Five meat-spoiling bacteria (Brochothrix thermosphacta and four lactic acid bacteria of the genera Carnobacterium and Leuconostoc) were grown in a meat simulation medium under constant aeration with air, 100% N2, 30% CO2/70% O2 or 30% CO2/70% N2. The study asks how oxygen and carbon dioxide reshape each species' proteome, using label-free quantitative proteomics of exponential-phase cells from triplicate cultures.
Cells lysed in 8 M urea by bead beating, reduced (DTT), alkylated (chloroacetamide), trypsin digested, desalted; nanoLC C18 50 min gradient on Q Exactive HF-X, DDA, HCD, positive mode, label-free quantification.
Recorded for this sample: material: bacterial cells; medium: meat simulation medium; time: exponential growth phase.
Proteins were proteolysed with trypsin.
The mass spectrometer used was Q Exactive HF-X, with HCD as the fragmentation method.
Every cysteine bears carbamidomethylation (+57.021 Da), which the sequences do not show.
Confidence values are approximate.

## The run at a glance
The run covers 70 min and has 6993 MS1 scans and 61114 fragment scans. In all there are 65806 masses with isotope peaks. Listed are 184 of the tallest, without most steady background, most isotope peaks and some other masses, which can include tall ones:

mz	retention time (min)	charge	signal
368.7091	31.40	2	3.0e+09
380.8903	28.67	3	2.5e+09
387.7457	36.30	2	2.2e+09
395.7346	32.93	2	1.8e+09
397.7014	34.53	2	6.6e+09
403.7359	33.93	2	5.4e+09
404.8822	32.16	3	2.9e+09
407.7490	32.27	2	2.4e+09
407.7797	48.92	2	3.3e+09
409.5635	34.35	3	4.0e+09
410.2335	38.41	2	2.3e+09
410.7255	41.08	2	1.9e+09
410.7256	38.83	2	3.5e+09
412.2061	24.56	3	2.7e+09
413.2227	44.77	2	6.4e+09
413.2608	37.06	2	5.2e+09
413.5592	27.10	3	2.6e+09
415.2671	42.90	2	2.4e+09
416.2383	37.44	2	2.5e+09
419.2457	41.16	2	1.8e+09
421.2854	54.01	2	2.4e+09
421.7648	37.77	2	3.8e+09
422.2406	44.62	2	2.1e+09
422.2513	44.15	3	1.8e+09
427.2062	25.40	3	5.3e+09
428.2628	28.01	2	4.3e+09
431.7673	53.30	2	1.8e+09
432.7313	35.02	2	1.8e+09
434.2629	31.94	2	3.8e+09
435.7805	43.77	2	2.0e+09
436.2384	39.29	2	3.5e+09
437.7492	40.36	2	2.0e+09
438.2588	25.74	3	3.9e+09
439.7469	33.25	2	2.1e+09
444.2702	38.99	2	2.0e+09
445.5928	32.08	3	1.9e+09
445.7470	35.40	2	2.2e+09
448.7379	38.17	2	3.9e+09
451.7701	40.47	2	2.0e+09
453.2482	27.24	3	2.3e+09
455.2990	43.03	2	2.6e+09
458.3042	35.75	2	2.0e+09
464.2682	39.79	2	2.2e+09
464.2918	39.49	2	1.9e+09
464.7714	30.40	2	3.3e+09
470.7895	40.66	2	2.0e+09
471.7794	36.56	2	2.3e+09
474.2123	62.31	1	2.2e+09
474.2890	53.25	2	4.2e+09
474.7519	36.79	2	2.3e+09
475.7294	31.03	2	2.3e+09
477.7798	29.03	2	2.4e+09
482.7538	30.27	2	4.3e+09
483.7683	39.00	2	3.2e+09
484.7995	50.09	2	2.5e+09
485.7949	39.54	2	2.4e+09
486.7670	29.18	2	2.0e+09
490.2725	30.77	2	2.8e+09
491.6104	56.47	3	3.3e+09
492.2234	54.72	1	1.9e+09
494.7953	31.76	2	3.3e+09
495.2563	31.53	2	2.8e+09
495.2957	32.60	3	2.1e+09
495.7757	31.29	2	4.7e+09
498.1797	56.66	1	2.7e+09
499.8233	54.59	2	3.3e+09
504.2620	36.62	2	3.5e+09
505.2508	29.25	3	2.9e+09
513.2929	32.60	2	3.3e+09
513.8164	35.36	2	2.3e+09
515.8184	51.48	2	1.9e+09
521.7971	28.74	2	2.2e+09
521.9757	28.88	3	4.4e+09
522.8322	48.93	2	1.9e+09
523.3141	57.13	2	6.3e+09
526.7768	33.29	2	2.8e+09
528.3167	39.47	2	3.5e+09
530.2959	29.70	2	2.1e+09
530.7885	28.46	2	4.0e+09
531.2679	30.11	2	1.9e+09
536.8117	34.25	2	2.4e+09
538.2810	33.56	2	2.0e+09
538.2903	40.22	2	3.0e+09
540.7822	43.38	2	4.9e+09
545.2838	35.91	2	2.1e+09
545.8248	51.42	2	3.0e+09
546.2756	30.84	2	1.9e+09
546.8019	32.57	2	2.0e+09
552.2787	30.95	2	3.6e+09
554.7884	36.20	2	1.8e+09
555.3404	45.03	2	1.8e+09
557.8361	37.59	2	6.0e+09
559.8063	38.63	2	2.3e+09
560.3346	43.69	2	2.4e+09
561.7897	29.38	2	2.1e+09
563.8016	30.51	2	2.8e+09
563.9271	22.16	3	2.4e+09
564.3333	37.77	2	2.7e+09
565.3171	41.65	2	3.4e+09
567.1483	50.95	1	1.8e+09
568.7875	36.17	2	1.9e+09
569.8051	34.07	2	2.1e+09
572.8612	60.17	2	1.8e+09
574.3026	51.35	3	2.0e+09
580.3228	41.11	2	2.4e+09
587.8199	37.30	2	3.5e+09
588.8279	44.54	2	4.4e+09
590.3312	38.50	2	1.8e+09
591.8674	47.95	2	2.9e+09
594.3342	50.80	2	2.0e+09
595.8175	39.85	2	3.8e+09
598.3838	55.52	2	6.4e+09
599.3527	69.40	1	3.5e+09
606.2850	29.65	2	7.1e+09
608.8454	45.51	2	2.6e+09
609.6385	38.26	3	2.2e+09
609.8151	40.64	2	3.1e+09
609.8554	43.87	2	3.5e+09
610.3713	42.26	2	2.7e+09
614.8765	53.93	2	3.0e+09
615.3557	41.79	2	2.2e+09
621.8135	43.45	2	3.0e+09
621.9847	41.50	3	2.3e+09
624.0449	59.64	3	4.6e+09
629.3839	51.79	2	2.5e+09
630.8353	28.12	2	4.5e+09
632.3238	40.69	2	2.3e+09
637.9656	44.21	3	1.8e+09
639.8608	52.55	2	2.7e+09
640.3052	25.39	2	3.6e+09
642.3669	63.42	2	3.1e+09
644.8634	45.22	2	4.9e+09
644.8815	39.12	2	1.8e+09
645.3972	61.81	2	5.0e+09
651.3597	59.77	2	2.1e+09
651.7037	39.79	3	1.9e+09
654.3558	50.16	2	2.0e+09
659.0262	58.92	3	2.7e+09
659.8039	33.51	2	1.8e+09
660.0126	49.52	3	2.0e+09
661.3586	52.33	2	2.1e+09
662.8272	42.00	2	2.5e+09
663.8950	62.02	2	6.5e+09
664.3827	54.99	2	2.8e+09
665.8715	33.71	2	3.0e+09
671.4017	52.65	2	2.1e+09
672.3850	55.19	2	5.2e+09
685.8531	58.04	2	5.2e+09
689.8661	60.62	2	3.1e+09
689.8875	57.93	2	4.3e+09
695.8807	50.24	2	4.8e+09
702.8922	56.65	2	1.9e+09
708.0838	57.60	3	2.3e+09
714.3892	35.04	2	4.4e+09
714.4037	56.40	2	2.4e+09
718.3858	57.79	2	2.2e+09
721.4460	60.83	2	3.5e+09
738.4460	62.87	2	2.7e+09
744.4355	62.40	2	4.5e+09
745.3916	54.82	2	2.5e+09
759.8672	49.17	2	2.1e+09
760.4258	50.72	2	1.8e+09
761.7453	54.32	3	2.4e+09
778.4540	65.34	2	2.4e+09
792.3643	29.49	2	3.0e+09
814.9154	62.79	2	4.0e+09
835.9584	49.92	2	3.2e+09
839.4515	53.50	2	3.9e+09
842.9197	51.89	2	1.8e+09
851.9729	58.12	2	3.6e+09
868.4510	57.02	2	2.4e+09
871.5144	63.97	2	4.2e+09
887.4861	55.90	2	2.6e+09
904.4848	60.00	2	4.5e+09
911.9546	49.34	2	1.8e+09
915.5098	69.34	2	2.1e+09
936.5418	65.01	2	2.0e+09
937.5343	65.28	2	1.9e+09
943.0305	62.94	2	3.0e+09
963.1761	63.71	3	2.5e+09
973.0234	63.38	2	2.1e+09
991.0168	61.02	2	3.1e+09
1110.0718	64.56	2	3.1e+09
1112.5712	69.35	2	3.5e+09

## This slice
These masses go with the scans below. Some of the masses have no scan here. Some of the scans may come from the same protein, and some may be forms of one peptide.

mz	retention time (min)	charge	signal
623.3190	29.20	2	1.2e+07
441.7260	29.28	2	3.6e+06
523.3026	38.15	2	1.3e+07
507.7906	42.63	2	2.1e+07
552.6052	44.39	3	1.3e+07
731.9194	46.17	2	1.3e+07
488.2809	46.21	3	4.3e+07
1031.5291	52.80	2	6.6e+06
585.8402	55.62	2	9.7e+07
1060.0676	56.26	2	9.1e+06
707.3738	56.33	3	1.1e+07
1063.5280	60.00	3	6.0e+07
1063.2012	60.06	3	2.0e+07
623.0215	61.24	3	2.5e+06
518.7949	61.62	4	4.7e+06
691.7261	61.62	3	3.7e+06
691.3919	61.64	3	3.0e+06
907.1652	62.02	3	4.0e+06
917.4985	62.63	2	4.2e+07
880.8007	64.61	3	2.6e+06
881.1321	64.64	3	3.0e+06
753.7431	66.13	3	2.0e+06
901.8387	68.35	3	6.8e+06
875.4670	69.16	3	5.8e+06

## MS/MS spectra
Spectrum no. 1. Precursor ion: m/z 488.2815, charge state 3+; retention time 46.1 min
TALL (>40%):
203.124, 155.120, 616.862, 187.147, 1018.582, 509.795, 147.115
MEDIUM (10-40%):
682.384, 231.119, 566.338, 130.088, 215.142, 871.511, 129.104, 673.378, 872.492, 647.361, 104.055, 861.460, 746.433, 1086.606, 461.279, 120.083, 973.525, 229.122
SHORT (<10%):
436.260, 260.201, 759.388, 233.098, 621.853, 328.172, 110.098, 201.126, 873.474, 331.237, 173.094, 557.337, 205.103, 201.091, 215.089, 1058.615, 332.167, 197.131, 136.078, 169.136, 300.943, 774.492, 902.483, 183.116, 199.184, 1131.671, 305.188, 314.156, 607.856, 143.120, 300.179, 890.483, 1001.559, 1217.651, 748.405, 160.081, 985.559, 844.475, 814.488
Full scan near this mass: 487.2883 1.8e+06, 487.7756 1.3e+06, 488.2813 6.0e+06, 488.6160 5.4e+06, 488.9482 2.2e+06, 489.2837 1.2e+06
Suggested sequence: VMTIFGTRPEAIK (99%)
From: UDP-N-acetylglucosamine 2-epimerase (non-hydrolyzing) (CKN69_01980, A0A7Z8D0H6)
Assigned peaks:
147.12	y1
260.20	y2
331.24	y3
557.34	y5
814.49	y7
871.51	y8
436.26	y8^2+
1018.58	y9
509.80	y9^2+
1131.67	y10
566.34	y10^2+
616.86	y11^2+
682.38	y12^2+
231.12	b2
332.17	b3
129.10	y1-H2O
130.09	y1-NH3
1001.56	y9-NH3
607.86	y11-H2O^2+
673.38	y12-H2O^2+
314.16	b3-H2O
203.12	a2
173.09	int EA-CO
187.15	int TI-CO
197.13	int TI-H2O
201.09	int EA
205.10	int MT-CO
215.09	int MT-H2O
215.14	int TI
233.10	int MT
104.06	imm(M)
120.08	imm(F)
Likely co-fragmented peptide: IDVWGVGTK, 2+, precursor 487.78. Ions: b2 229.12, y3 305.19, y5 461.28, y6 647.36, y7 746.43, y8 861.46

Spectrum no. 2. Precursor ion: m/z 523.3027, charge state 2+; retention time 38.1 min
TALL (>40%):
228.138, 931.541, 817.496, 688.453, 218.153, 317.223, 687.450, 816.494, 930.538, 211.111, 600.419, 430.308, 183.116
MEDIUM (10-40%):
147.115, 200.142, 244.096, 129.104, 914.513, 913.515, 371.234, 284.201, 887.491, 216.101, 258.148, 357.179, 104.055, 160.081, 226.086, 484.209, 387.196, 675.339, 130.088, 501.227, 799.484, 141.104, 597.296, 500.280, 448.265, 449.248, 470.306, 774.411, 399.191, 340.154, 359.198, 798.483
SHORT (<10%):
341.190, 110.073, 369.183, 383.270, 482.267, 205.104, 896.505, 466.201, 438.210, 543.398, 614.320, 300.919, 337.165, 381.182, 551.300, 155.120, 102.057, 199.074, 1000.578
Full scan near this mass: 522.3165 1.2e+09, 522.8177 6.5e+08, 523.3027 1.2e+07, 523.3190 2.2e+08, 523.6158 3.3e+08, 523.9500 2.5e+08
Suggested sequence: no peptide assigned

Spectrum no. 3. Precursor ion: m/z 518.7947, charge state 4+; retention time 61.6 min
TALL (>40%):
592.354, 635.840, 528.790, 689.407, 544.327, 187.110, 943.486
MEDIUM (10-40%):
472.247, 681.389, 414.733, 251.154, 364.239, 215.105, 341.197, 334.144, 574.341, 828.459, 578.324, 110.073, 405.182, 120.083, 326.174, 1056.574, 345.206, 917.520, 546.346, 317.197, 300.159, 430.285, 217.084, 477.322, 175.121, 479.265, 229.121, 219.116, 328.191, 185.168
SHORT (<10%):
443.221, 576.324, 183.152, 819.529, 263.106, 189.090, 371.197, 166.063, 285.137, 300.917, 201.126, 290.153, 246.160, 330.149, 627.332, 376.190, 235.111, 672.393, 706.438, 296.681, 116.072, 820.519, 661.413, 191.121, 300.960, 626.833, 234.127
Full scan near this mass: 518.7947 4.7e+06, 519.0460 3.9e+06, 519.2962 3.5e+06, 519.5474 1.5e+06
Suggested sequence: IHLIDPLDVIDFHNLAAR (99%)
From: UDP-N-acetylglucosamine 2-epimerase (non-hydrolyzing) (CKN69_01980, A0A7Z8D0H6)
Assigned peaks:
175.12	y1
246.16	y2
317.20	y3
430.29	y4
544.33	y5
681.39	y6
341.20	y6^2+
828.46	y7
414.73	y7^2+
943.49	y8
472.25	y8^2+
1056.57	y9
528.79	y9^2+
578.32	y10^2+
635.84	y11^2+
251.15	b2
364.24	b3
477.32	b4
592.35	b5
296.68	b5^2+
689.41	b6
345.21	b6^2+
917.52	b8
626.83	y11-H2O^2+
627.33	y11-NH3^2+
574.34	b5-H2O
661.41	a6
187.11	int DV-CO
201.13	int ID-CO
215.11	int DV
229.12	int ID
235.11	int DF-CO
263.11	int DF
285.14	int FH
326.17	int IDP
328.19	int LDV
376.19	int IDF
443.22	int DVID
479.27	int HLID
110.07	imm(H)
120.08	imm(F)

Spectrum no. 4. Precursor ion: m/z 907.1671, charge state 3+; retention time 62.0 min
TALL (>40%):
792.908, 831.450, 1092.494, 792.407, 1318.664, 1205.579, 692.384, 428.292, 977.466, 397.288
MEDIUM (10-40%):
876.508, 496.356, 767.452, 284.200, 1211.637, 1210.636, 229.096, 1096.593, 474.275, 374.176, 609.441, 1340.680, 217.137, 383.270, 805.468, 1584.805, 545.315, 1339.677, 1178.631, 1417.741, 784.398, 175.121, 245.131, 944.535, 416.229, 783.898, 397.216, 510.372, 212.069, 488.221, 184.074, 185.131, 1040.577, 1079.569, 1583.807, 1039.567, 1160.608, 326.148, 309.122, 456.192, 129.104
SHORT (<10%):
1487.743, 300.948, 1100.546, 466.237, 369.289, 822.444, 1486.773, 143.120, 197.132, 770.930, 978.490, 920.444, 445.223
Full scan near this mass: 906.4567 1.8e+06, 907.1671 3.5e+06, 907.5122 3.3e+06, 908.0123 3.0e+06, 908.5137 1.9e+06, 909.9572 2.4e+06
Suggested sequence: VPPHIEYQLTPLGESLLPVIEAM(+15.99)R at M+1 (60%)
From: Transcriptional regulator (CKN69_06505, A0A2R8A2V3), if the peptide is right
Assigned peaks:
175.12	y1
831.45	y7
416.23	y7^2+
944.54	y8
770.93	y14^2+
197.13	b2
1178.63	b10
767.45	y7-CH4SO
1079.57	y19-NH3^2+

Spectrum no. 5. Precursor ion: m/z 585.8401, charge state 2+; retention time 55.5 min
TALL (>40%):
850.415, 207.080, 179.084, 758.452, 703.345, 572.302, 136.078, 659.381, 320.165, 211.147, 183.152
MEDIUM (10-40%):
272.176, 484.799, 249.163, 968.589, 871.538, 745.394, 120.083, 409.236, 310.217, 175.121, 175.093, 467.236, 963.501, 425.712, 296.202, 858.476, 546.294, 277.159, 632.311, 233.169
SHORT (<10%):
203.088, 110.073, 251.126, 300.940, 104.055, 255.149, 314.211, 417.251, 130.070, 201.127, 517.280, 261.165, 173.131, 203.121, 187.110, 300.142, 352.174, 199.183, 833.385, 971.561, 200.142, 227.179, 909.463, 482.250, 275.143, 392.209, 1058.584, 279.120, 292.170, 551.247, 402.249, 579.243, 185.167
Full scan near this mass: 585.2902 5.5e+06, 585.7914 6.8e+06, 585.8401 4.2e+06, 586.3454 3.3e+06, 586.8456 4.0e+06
Suggested sequence: MAPLVLELER (99%)
From: UDP-N-acetylglucosamine 2-epimerase (non-hydrolyzing) (CKN69_01980, A0A7Z8D0H6)
Assigned peaks:
175.12	y1
417.25	y3
546.29	y4
659.38	y5
758.45	y6
871.54	y7
968.59	y8
484.80	y8^2+
203.09	b2
300.14	b3
175.09	a2
310.22	int PLV
104.06	imm(M)
Likely co-fragmented peptide: LSLLIDDINR, 2+, precursor 586.35. Ions: b2 201.13, b3 314.21, y3 402.25, y4 517.28, y5 632.31, y6 745.39, y7 858.48, y8 971.56

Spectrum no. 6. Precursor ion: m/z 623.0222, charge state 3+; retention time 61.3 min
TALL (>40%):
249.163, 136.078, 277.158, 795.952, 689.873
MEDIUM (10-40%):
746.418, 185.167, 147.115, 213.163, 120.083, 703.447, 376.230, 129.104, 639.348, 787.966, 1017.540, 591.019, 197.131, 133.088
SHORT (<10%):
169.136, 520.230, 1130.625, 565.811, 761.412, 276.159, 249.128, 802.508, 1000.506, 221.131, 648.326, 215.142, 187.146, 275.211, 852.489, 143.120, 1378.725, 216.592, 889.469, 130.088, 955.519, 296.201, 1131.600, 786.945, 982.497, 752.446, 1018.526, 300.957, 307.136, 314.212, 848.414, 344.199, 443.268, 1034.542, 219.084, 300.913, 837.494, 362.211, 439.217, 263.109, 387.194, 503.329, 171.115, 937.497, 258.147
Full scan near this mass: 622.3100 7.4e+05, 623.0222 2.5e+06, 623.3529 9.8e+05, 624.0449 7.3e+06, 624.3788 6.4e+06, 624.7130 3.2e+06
Suggested sequence: YLVLTFLQQLKDEEK (99%)
From: Tyrosine recombinase XerD (xerD, A0A2R8A146)
Assigned peaks:
147.12	y1
276.16	y2
520.23	y4
648.33	y5
761.41	y6
889.47	y7
1017.54	y8
1130.63	y9
565.81	y9^2+
639.35	y10^2+
1378.73	y11
689.87	y11^2+
746.42	y12^2+
795.95	y13^2+
852.49	y14^2+
277.16	b2
376.23	b3
129.10	y1-H2O
130.09	y1-NH3
258.15	y2-H2O
387.19	y3-H2O
1000.51	y8-NH3
786.95	y13-H2O^2+
249.16	a2
185.17	int LV-CO
187.15	int LT-CO
197.13	int LT-H2O
213.16	int LV
215.14	int LT
221.13	int TF-CO
249.13	int TF
296.20	int VLT-H2O
314.21	int VLT
344.20	int LTF-H2O
362.21	int LTF
120.08	imm(F)
136.08	imm(Y)

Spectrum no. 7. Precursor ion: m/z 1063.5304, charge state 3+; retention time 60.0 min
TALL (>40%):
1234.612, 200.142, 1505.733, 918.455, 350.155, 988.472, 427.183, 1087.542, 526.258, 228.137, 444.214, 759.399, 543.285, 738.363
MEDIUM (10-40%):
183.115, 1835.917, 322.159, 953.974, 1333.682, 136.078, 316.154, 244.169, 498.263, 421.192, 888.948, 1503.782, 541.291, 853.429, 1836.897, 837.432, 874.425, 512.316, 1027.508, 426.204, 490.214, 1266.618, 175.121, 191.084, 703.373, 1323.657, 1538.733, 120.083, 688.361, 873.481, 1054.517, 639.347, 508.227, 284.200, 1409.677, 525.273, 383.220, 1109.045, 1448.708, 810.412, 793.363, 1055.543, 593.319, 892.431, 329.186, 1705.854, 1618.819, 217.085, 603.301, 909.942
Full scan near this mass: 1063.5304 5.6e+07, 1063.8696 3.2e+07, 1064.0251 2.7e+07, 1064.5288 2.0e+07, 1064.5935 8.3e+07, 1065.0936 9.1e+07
Suggested sequence: QVTDVLSDLYFAPTVESEENLVNENHPK at M+1 (99%)
From: UDP-N-acetylglucosamine 2-epimerase (non-hydrolyzing) (CKN69_01980, A0A7Z8D0H6)
Assigned peaks:
244.17	y2
738.36	y6
837.43	y7
1409.68	y12
1538.73	y13
1835.92	y16
918.46	y16^2+
953.97	y17^2+
1027.51	y18^2+
1109.05	y19^2+
1266.62	y22^2+
228.14	b2
329.19	b3
444.21	b4
543.29	b5
909.94	y16-NH3^2+
426.20	b4-H2O
525.27	b5-H2O
526.26	b5-NH3
639.35	b6-NH3
200.14	a2
316.15	int VTD
120.08	imm(F)
136.08	imm(Y)

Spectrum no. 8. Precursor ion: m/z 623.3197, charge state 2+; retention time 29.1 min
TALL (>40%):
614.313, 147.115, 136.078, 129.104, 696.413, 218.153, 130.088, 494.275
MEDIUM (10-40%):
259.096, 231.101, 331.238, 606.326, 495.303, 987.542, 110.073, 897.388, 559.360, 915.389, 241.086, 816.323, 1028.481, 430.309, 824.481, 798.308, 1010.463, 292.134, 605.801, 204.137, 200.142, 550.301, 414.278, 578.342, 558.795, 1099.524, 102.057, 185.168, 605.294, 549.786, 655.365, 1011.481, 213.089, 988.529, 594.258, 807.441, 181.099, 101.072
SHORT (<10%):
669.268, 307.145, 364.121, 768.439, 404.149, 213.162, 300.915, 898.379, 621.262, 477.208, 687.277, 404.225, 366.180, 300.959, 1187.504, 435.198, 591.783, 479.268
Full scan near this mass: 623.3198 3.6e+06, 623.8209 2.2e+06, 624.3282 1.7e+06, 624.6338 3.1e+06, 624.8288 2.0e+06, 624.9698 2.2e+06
Suggested sequence: EEYQHEVLAK (99%)
From: UDP-N-acetylglucosamine 2-epimerase (non-hydrolyzing) (CKN69_01980, A0A7Z8D0H6)
Assigned peaks:
147.12	y1
218.15	y2
331.24	y3
430.31	y4
559.36	y5
696.41	y6
824.48	y7
987.54	y8
494.28	y8^2+
558.80	y9^2+
259.10	b2
687.28	b5
816.32	b6
915.39	b7
1028.48	b8
1099.52	b9
129.10	y1-H2O
130.09	y1-NH3
200.14	y2-H2O
807.44	y7-NH3
404.23	y7-NH3^2+
549.79	y9-H2O^2+
241.09	b2-H2O
404.15	b3-H2O
669.27	b5-H2O
798.31	b6-H2O
897.39	b7-H2O
898.38	b7-NH3
1010.46	b8-H2O
102.06	a1
231.10	a2
614.31	p-H2O^2+
185.17	int VL-CO
213.16	int VL
292.13	int YQ
366.18	int HEV
479.27	int HEVL
101.07	imm(Q)
110.07	imm(H)
136.08	imm(Y)

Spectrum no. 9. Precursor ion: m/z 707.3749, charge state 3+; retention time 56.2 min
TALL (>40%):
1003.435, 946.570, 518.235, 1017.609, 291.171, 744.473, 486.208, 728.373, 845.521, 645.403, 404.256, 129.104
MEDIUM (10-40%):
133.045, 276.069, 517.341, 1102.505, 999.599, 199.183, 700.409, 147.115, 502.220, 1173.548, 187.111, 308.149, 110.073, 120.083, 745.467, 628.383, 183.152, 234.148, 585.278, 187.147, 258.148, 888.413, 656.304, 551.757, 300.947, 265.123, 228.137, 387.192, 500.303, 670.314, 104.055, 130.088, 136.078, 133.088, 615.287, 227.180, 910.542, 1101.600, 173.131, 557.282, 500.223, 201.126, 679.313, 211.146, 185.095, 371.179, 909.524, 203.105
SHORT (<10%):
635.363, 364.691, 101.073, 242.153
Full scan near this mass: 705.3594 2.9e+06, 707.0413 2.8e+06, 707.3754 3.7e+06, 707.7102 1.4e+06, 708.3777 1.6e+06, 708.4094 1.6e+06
Suggested sequence: KEEMPLCDVATTVQLIGSK at M+1 (99%)
From: Transcriptional regulator (CKN69_06505, A0A2R8A2V3)
Assigned peaks:
147.12	y1
234.15	y2
291.17	y3
404.26	y4
517.34	y5
645.40	y6
744.47	y7
845.52	y8
946.57	y9
1017.61	y10
258.15	b2
387.19	b3
518.24	b4
615.29	b5
308.15	b5^2+
728.37	b6
364.69	b6^2+
888.41	b7
1003.44	b8
502.22	b8^2+
1102.51	b9
551.76	b9^2+
1173.55	b10
129.10	y1-H2O
130.09	y1-NH3
999.60	y10-H2O
500.30	y10-H2O^2+
185.10	b3-H2O^2+
500.22	b4-H2O
679.31	b12-H2O^2+
173.13	int TV-CO
183.15	int PL-CO
199.18	int LI-CO
201.13	int TV
203.11	int TT
211.15	int PL
227.18	int LI
228.14	int VQ
242.15	int QL
276.07	int CD
371.18	int PLC
486.21	int PLCD
585.28	int PLCDV
101.07	imm(Q)
104.06	imm(M)
133.05	imm(C(cam))

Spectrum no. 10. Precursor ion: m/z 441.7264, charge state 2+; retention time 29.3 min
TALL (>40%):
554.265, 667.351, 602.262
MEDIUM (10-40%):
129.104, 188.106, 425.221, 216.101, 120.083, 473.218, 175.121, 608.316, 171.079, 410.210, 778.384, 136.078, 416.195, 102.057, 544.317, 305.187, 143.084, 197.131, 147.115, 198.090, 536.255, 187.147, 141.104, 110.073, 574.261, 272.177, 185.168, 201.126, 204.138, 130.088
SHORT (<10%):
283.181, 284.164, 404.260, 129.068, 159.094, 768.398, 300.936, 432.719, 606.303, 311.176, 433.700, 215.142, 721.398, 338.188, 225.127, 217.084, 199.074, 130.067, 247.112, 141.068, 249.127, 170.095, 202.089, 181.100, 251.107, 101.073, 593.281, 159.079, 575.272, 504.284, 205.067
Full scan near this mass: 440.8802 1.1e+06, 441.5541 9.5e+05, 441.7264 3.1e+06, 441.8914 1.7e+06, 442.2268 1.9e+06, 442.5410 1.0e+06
Suggested sequence: NTIESYR (99%)
From: Tyrosine recombinase XerD (xerD, A0A2R8A146)
Assigned peaks:
175.12	y1
338.19	y2
425.22	y3
554.27	y4
667.35	y5
768.40	y6
216.10	b2
536.26	y4-H2O
198.09	b2-H2O
199.07	b2-NH3
311.18	b3-H2O
188.11	a2
432.72	p-H2O^2+
102.06	imm(E)
136.08	imm(Y)

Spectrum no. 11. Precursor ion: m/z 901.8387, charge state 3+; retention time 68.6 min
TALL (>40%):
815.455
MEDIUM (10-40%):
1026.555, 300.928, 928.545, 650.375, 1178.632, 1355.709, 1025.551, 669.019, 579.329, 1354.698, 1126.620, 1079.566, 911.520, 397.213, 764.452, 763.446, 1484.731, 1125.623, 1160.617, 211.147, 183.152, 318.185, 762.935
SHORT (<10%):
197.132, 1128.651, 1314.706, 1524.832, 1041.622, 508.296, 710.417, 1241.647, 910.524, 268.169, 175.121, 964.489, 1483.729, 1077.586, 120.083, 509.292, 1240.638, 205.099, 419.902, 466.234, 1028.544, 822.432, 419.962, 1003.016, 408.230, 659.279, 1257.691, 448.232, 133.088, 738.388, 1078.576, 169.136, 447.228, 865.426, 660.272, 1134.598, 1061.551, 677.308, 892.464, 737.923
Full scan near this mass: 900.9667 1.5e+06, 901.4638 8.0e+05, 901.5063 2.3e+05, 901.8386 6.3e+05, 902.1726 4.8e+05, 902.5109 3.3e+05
Suggested sequence: VPPHIEYQLTPLGESLLPVIEAMR at M+1 (90%)
From: Transcriptional regulator (CKN69_06505, A0A2R8A2V3)
Assigned peaks:
175.12	y1
815.46	y7
408.23	y7^2+
928.55	y8
1041.62	y9
1128.65	y10
1257.69	y11
1314.71	y12
1524.83	y14
762.94	y14^2+
197.13	b2
964.49	b8
1077.59	b9
1178.63	b10
910.52	y8-H2O
911.52	y8-NH3
1160.62	b10-H2O
822.43	b15-H2O^2+
169.14	a2
268.17	int PLG
397.21	int PLGE

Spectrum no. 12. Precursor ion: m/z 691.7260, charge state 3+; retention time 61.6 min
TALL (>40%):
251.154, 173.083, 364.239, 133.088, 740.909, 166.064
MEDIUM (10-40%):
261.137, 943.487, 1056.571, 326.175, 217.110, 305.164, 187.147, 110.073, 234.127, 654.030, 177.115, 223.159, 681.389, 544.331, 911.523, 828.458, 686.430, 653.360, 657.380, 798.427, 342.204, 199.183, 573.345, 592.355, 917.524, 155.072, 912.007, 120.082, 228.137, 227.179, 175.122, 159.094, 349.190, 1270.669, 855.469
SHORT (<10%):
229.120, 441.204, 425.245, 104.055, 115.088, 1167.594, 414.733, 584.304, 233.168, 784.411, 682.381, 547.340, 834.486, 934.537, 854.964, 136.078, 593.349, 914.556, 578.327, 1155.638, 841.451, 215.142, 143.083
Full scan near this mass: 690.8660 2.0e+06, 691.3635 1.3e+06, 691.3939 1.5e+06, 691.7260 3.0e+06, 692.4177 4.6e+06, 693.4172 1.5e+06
Suggested sequence: IHLIDPLDVIDFHNLAAR at M+1 (99%)
From: UDP-N-acetylglucosamine 2-epimerase (non-hydrolyzing) (CKN69_01980, A0A7Z8D0H6)
Assigned peaks:
175.12	y1
544.33	y5
681.39	y6
828.46	y7
414.73	y7^2+
943.49	y8
1056.57	y9
1155.64	y10
578.33	y10^2+
1270.67	y11
740.91	y13^2+
798.43	y14^2+
854.96	y15^2+
251.15	b2
364.24	b3
592.36	b5
917.52	b8
223.16	a2
326.18	int IDP
425.25	int PLDV
441.20	int DPLD
653.36	int PLDVID
110.07	imm(H)
120.08	imm(F)
855.47	y15^2+ M+1

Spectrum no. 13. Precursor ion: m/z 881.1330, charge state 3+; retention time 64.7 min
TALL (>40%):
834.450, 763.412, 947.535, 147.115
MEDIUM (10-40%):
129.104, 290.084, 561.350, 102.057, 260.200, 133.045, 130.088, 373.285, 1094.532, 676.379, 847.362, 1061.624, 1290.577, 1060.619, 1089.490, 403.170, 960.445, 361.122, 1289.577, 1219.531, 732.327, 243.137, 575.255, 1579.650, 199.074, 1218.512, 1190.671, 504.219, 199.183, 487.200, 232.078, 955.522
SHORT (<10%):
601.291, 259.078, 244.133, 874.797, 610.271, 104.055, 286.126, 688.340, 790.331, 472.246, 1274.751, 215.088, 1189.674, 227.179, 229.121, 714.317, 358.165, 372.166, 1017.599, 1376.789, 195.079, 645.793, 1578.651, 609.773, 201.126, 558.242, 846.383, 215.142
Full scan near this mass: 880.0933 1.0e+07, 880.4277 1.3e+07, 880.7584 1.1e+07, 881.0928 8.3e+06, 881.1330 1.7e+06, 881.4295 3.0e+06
Suggested sequence: QM(+15.99)LDQVLSIFNIKPDYDLNVMK at M+1 (45%)
From: UDP-N-acetylglucosamine 2-epimerase (non-hydrolyzing) (CKN69_01980, A0A7Z8D0H6), if the peptide is right
Assigned peaks:
147.12	y1
1094.53	y9
955.52	y16^2+
504.22	b4
130.09	y1-NH3
259.08	b2-NH3
372.17	b3-NH3
714.32	b6-NH3
874.80	p-H2O^3+
104.06	imm(M)

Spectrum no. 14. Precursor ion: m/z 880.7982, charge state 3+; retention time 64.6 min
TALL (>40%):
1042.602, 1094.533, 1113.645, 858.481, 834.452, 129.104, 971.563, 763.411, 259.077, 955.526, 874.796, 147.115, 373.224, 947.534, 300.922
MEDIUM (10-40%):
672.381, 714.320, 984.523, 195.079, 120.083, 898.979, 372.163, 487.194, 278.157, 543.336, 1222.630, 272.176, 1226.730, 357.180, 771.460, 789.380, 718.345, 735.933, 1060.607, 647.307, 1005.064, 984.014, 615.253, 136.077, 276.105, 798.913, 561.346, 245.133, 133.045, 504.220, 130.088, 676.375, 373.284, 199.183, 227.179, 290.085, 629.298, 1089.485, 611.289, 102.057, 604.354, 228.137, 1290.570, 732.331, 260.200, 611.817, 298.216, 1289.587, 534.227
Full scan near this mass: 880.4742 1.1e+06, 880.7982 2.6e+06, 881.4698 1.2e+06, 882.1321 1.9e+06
Suggested sequence: QM(+15.99)LDQVLSIFNIKPDYDLNVMK (90%)
From: UDP-N-acetylglucosamine 2-epimerase (non-hydrolyzing) (CKN69_01980, A0A7Z8D0H6)
Assigned peaks:
147.12	y1
278.16	y2
604.35	y5
1094.53	y9
1222.63	y10
611.82	y10^2+
798.91	y13^2+
898.98	y15^2+
955.53	y16^2+
1005.06	y17^2+
276.11	b2
504.22	b4
129.10	y1-H2O
130.09	y1-NH3
259.08	b2-NH3
372.16	b3-NH3
487.19	b4-NH3
615.25	b5-NH3
714.32	b6-NH3
874.80	p-H2O^3+
357.18	int LDQ
120.08	imm(F)
136.08	imm(Y)
Likely co-fragmented peptide: DKLDEMDLEEACELLASDGMLIK, 3+, precursor 880.09. Ions: y2 260.20, y3 373.28, y5 561.35, y6 676.38, b6 732.33, y7 763.41, y8 834.45, y9 947.53, b9 1089.49

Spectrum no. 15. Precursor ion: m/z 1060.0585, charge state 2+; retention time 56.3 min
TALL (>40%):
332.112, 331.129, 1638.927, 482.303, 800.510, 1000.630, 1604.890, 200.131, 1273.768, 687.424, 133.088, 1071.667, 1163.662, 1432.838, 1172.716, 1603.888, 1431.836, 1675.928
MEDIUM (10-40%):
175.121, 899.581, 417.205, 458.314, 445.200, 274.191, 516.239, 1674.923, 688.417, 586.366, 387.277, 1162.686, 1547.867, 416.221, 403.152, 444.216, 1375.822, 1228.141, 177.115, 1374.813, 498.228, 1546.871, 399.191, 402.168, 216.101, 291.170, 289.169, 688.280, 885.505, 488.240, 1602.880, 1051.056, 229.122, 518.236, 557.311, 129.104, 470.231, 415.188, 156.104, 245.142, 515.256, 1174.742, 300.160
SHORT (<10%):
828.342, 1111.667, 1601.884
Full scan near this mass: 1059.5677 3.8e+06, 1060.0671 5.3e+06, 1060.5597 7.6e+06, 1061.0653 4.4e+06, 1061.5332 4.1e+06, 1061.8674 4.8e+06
Suggested sequence: VFHMDNAIYENAKNAIIR (15%); else KEEMPLCDVATTVQLIGSK (15%)
The evidence is split between these peptides.
Assigned peaks (best match):
175.12	y1
586.37	y5
1051.06	p-H2O^2+

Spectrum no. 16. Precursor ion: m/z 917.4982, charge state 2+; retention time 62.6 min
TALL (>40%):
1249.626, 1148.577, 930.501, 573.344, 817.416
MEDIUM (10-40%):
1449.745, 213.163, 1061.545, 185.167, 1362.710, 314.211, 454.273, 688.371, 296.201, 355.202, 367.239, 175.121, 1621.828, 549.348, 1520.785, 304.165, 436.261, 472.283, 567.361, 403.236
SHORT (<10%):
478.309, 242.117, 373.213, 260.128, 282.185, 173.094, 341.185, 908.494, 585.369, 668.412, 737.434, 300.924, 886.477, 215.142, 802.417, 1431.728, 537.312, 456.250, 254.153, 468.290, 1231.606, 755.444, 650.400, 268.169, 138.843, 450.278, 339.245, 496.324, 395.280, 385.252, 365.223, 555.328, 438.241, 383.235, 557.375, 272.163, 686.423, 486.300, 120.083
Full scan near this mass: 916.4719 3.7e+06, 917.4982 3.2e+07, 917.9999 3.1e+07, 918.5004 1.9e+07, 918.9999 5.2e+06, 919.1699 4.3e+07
Suggested sequence: VLTASLTSMIEDGLVER (99%)
From: Transcriptional regulator (CKN69_06505, A0A2R8A2V3)
Assigned peaks:
175.12	y1
304.17	y2
403.24	y3
573.34	y5
688.37	y6
817.42	y7
930.50	y8
1061.55	y9
1148.58	y10
1249.63	y11
1362.71	y12
1449.75	y13
1520.79	y14
1621.83	y15
213.16	b2
314.21	b3
385.25	b4
472.28	b5
585.37	b6
686.42	b7
555.33	y5-H2O
1231.61	y11-H2O
1431.73	y13-H2O
802.42	y15-H2O^2+
296.20	b3-H2O
367.24	b4-H2O
454.27	b5-H2O
567.36	b6-H2O
668.41	b7-H2O
755.44	b8-H2O
886.48	b9-H2O
185.17	a2
557.38	a6
908.49	p-H2O^2+
173.09	int TA
215.14	int LT
242.12	int TAS-H2O
254.15	int ASL-H2O
260.13	int TAS
272.16	int ASL
373.21	int LTAS

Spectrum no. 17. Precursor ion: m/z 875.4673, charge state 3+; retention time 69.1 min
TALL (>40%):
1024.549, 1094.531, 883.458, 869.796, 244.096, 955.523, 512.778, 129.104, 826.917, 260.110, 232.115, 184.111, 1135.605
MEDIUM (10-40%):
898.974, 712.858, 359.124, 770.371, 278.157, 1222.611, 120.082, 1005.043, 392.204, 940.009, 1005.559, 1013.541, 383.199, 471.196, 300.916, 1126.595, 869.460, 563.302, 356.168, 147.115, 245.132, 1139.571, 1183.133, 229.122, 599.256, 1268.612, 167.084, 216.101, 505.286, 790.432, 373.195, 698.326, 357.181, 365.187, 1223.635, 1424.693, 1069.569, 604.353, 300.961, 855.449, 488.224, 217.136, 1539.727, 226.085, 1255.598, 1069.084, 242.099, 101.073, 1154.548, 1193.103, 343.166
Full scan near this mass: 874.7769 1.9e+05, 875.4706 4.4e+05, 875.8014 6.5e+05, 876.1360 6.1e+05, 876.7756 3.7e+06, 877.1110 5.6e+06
Relative to scan 14, this peptide measures about 15.99 Da lighter. The peaks in common include scan 14's y1, y2, y5, y9, y10, y15^2+, y16^2+ and y17^2+. Shifted by that mass: that scan's b2 to 260.11, b4 to 488.22.
Suggested sequence: QMLDQVLSIFNIKPDYDLNVMK (99%)
From: UDP-N-acetylglucosamine 2-epimerase (non-hydrolyzing) (CKN69_01980, A0A7Z8D0H6)
Assigned peaks:
147.12	y1
278.16	y2
604.35	y5
1094.53	y9
1222.61	y10
855.45	y14^2+
898.97	y15^2+
955.52	y16^2+
1005.04	y17^2+
1069.08	y18^2+
1126.60	y19^2+
1183.13	y20^2+
260.11	b2
373.20	b3
488.22	b4
129.10	y1-H2O
242.10	b2-H2O
356.17	b3-NH3
471.20	b4-NH3
599.26	b5-NH3
698.33	b6-NH3
101.07	a1
232.12	a2
869.46	p-H2O^3+
869.80	p-NH3^3+
343.17	int DQV
357.18	int LDQ
120.08	imm(F)

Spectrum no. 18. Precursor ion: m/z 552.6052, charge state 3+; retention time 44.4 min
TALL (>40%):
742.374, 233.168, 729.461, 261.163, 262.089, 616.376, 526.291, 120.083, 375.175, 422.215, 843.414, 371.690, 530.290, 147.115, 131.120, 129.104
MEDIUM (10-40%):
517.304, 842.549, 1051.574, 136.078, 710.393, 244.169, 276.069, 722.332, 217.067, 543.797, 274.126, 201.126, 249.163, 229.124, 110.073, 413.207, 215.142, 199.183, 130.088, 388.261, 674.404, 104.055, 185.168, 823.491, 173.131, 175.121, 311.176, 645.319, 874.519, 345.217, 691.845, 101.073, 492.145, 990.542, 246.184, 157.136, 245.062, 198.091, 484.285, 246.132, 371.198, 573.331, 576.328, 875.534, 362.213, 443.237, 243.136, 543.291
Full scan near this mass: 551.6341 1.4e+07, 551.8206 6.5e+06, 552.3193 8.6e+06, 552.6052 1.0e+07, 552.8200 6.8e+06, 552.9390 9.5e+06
Suggested sequence: LCDTDPMLHIDTPK (99%)
From: Tyrosine recombinase XerD (xerD, A0A2R8A146)
Assigned peaks:
147.12	y1
244.17	y2
345.22	y3
573.33	y5
710.39	y6
1051.57	y9
526.29	y9^2+
691.85	y12^2+
274.13	b2
129.10	y1-H2O
130.09	y1-NH3
246.13	a2
104.06	imm(M)
110.07	imm(H)
Likely co-fragmented peptide: M(+15.99)NLLVEAAVK, 2+, precursor 552.32. Ions: y2 246.18, b2 262.09, b3 375.18, y4 388.26, y5 517.30, y6 616.38, y7 729.46, y8 842.55

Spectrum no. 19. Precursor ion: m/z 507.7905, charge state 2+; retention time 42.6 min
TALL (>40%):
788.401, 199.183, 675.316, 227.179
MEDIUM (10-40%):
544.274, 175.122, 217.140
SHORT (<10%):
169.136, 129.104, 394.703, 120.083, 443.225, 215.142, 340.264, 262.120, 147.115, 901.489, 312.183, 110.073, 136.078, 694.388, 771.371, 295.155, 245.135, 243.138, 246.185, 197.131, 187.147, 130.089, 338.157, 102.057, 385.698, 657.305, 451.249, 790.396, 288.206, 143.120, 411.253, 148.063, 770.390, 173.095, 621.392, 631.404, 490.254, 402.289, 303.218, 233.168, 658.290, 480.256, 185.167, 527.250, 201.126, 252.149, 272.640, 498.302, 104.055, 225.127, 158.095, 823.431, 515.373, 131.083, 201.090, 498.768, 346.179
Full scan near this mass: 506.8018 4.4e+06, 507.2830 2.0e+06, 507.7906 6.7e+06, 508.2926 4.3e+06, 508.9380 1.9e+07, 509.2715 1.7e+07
Suggested sequence: LILMTMHR (99%)
From: UDP-N-acetylglucosamine 2-epimerase (non-hydrolyzing) (CKN69_01980, A0A7Z8D0H6)
Assigned peaks:
175.12	y1
312.18	y2
443.23	y3
544.27	y4
272.64	y4^2+
675.32	y5
788.40	y6
394.70	y6^2+
901.49	y7
451.25	y7^2+
227.18	b2
340.26	b3
158.10	y1-NH3
295.16	y2-NH3
527.25	y4-NH3
657.31	y5-H2O
658.29	y5-NH3
770.39	y6-H2O
771.37	y6-NH3
385.70	y6-H2O^2+
199.18	a2
217.14	int LM-CO
245.14	int LM
104.06	imm(M)
110.07	imm(H)

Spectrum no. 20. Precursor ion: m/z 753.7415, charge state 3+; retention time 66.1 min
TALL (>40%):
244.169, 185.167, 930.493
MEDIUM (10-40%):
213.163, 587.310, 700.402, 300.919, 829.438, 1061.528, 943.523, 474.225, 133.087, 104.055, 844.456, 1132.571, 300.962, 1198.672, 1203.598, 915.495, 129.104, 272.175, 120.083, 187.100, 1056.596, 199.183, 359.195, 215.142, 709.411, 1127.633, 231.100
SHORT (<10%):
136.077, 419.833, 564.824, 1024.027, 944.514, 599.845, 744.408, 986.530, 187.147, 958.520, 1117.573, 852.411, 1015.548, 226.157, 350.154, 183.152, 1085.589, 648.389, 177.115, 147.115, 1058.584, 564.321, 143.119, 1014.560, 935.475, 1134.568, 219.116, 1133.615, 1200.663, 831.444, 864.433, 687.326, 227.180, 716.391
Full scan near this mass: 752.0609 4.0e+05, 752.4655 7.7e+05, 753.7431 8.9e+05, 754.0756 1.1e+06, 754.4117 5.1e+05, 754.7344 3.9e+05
Suggested sequence: LVGTETKDVLAAMTELLDDPK (99%)
From: UDP-N-acetylglucosamine 2-epimerase (non-hydrolyzing) (CKN69_01980, A0A7Z8D0H6)
Assigned peaks:
147.12	y1
244.17	y2
359.20	y3
474.23	y4
587.31	y5
700.40	y6
829.44	y7
930.49	y8
1061.53	y9
1132.57	y10
1203.60	y11
1024.03	y19^2+
213.16	b2
844.46	b8
943.52	b9
1056.60	b10
1127.63	b11
564.32	b11^2+
1198.67	b12
599.85	b12^2+
129.10	y1-H2O
226.16	y2-H2O
986.53	y18-H2O^2+
185.17	a2
199.18	int LL-CO
227.18	int LL
231.10	int TE
104.06	imm(M)
564.82	b11^2+ M+1

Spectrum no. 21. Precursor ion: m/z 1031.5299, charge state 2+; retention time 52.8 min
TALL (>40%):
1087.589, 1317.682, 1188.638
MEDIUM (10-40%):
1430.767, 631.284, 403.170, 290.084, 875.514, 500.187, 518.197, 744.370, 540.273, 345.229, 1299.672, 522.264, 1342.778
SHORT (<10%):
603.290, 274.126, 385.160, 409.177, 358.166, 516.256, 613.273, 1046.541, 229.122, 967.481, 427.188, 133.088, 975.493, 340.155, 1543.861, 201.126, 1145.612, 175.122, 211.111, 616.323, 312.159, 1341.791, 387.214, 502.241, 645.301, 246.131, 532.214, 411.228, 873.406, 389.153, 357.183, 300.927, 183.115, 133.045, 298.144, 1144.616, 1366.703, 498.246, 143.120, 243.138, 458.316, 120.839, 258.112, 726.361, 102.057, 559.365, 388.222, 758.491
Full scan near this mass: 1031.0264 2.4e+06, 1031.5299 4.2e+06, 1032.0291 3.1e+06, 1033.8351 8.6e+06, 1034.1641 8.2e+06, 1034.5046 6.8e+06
Suggested sequence: EVECLIETPDTNTTLGLR at M+1 (99%)
From: Tyrosine recombinase XerD (xerD, A0A2R8A146)
Assigned peaks:
175.12	y1
345.23	y3
458.32	y4
559.37	y5
875.51	y8
1087.59	y10
1188.64	y11
1317.68	y12
1430.77	y13
1543.86	y14
229.12	b2
358.17	b3
518.20	b4
631.28	b5
744.37	b6
873.41	b7
1299.67	y12-H2O
211.11	b2-H2O
340.16	b3-H2O
500.19	b4-H2O
613.27	b5-H2O
726.36	b6-H2O
102.06	a1
201.13	a2
603.29	a5
243.14	int IE
246.13	int CL-CO
274.13	int CL
290.08	int EC
385.16	int ECL-H2O
387.21	int CLI
389.15	int VEC
403.17	int ECL
502.24	int VECL
516.26	int ECLI
133.05	imm(C(cam))

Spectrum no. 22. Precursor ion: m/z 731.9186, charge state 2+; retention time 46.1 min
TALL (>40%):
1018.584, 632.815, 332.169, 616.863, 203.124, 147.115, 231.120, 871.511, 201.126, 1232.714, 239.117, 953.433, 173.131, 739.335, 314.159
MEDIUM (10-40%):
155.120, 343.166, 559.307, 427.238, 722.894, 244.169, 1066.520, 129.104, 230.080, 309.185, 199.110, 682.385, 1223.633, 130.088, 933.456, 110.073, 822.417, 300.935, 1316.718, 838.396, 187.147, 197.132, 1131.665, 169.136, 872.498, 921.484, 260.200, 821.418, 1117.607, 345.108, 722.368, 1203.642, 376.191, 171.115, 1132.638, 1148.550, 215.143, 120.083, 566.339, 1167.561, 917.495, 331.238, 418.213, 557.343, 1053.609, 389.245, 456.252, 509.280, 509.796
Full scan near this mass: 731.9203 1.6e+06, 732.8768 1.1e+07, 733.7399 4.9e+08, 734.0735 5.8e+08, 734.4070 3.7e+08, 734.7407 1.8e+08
Same neutral mass as scan 1, at another charge and at about the same time. Shared peaks include that scan's y5, y8, y9, y9^2+, y10, y10^2+, y11^2+ and y12^2+.
Suggested sequence: VMTIFGTRPEAIK (99%)
From: UDP-N-acetylglucosamine 2-epimerase (non-hydrolyzing) (CKN69_01980, A0A7Z8D0H6)
Assigned peaks:
147.12	y1
260.20	y2
331.24	y3
557.34	y5
871.51	y8
1018.58	y9
509.80	y9^2+
1131.67	y10
566.34	y10^2+
1232.71	y11
616.86	y11^2+
682.39	y12^2+
231.12	b2
332.17	b3
1203.64	b11
1316.72	b12
129.10	y1-H2O
130.09	y1-NH3
314.16	b3-H2O
427.24	b4-H2O
203.12	a2
187.15	int TI-CO
197.13	int TI-H2O
215.14	int TI
120.08	imm(F)

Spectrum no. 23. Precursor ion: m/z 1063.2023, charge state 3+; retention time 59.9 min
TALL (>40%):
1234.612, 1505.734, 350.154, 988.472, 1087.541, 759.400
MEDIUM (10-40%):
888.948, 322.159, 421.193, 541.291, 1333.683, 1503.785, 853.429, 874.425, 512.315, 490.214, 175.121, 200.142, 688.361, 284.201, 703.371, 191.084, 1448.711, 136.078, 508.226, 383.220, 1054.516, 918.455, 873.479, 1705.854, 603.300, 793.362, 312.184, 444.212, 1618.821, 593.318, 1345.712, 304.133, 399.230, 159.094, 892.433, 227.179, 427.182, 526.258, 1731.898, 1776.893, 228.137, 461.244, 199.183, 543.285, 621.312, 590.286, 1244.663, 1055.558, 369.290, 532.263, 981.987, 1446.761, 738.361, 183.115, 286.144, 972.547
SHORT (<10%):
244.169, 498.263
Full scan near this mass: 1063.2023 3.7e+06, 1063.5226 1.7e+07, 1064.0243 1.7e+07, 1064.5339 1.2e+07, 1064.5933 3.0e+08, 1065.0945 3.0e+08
Suggested sequence: QVTDVLSDLYFAPTVESEENLVNENHPK (60%)
From: UDP-N-acetylglucosamine 2-epimerase (non-hydrolyzing) (CKN69_01980, A0A7Z8D0H6), if the peptide is right
Assigned peaks:
244.17	y2
738.36	y6
918.46	y16^2+
228.14	b2
444.21	b4
543.29	b5
526.26	b5-NH3
200.14	a2
136.08	imm(Y)
Likely co-fragmented peptide: YWASLGDVFVNDAFGTAHR, 2+, precursor 1063.52. Ions: y1 175.12, y2 312.18, b2 350.15, y3 383.22, b3 421.19, b4 508.23, y5 541.29, b5 621.31, y6 688.36, y7 759.40, b7 793.36, y8 874.43, b8 892.43, y9 988.47, y10 1087.54, y11 1234.61, y12 1333.68, y13 1448.71, y14 1505.73, y15 1618.82, y16 1705.85, y17 1776.89

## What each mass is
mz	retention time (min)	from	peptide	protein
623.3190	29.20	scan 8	EEYQHEVLAK	UDP-N-acetylglucosamine 2-epimerase (non-hydrolyzing) (A0A7Z8D0H6)
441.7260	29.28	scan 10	NTIESYR	xerD
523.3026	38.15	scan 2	unlabelled	-
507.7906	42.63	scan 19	LILMTMHR	UDP-N-acetylglucosamine 2-epimerase (non-hydrolyzing) (A0A7Z8D0H6)
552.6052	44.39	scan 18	LCDTDPMLHIDTPK	xerD
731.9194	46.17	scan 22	VMTIFGTRPEAIK	UDP-N-acetylglucosamine 2-epimerase (non-hydrolyzing) (A0A7Z8D0H6)
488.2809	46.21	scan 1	VMTIFGTRPEAIK	UDP-N-acetylglucosamine 2-epimerase (non-hydrolyzing) (A0A7Z8D0H6)
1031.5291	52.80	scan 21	EVECLIETPDTNTTLGLR at M+1	xerD
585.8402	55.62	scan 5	MAPLVLELER	UDP-N-acetylglucosamine 2-epimerase (non-hydrolyzing) (A0A7Z8D0H6)
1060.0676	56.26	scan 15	VFHMDNAIYENAKNAIIR (only a guess)	-
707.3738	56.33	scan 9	KEEMPLCDVATTVQLIGSK at M+1	Transcriptional regulator (A0A2R8A2V3)
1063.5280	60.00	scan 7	QVTDVLSDLYFAPTVESEENLVNENHPK at M+1	UDP-N-acetylglucosamine 2-epimerase (non-hydrolyzing) (A0A7Z8D0H6)
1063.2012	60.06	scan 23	QVTDVLSDLYFAPTVESEENLVNENHPK (uncertain)	UDP-N-acetylglucosamine 2-epimerase (non-hydrolyzing) (A0A7Z8D0H6), if the peptide is right
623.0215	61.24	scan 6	YLVLTFLQQLKDEEK	xerD
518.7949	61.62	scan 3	IHLIDPLDVIDFHNLAAR	UDP-N-acetylglucosamine 2-epimerase (non-hydrolyzing) (A0A7Z8D0H6)
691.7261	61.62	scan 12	IHLIDPLDVIDFHNLAAR at M+1	UDP-N-acetylglucosamine 2-epimerase (non-hydrolyzing) (A0A7Z8D0H6)
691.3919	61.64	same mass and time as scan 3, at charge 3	IHLIDPLDVIDFHNLAAR	UDP-N-acetylglucosamine 2-epimerase (non-hydrolyzing) (A0A7Z8D0H6)
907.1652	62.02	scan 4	VPPHIEYQLTPLGESLLPVIEAM(+15.99)R at M+1 (uncertain)	Transcriptional regulator (A0A2R8A2V3), if the peptide is right
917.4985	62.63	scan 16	VLTASLTSMIEDGLVER	Transcriptional regulator (A0A2R8A2V3)
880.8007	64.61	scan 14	QM(+15.99)LDQVLSIFNIKPDYDLNVMK	UDP-N-acetylglucosamine 2-epimerase (non-hydrolyzing) (A0A7Z8D0H6)
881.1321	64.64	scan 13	QM(+15.99)LDQVLSIFNIKPDYDLNVMK at M+1 (only a guess)	UDP-N-acetylglucosamine 2-epimerase (non-hydrolyzing) (A0A7Z8D0H6), if the peptide is right
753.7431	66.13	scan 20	LVGTETKDVLAAMTELLDDPK	UDP-N-acetylglucosamine 2-epimerase (non-hydrolyzing) (A0A7Z8D0H6)
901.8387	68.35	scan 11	VPPHIEYQLTPLGESLLPVIEAMR at M+1	Transcriptional regulator (A0A2R8A2V3)
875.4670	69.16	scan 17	QMLDQVLSIFNIKPDYDLNVMK	UDP-N-acetylglucosamine 2-epimerase (non-hydrolyzing) (A0A7Z8D0H6)

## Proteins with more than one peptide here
- Scans 1, 3, 5, 7, 8, 12, 14, 17, 19, 20 and 22: 8 peptides of UDP-N-acetylglucosamine 2-epimerase (non-hydrolyzing) (CKN69_01980, A0A7Z8D0H6). These scans cover residues 6-28, 45-66, 140-167, 187-196, 203-210, 261-278 and 320-340 of its 382 residues. Scans 13 and 23 may belong here too.
- Scans 6, 10, 18 and 21: 4 peptides of Tyrosine recombinase XerD (xerD, A0A2R8A146). These scans cover residues 21-27, 51-65, 89-102 and 115-132 of its 296 residues.
- Scans 9, 11 and 16: 3 peptides of Transcriptional regulator (CKN69_06505, A0A2R8A2V3). These scans cover residues 4-22, 52-68 and 74-97 of its 110 residues. Scan 4 may belong here too.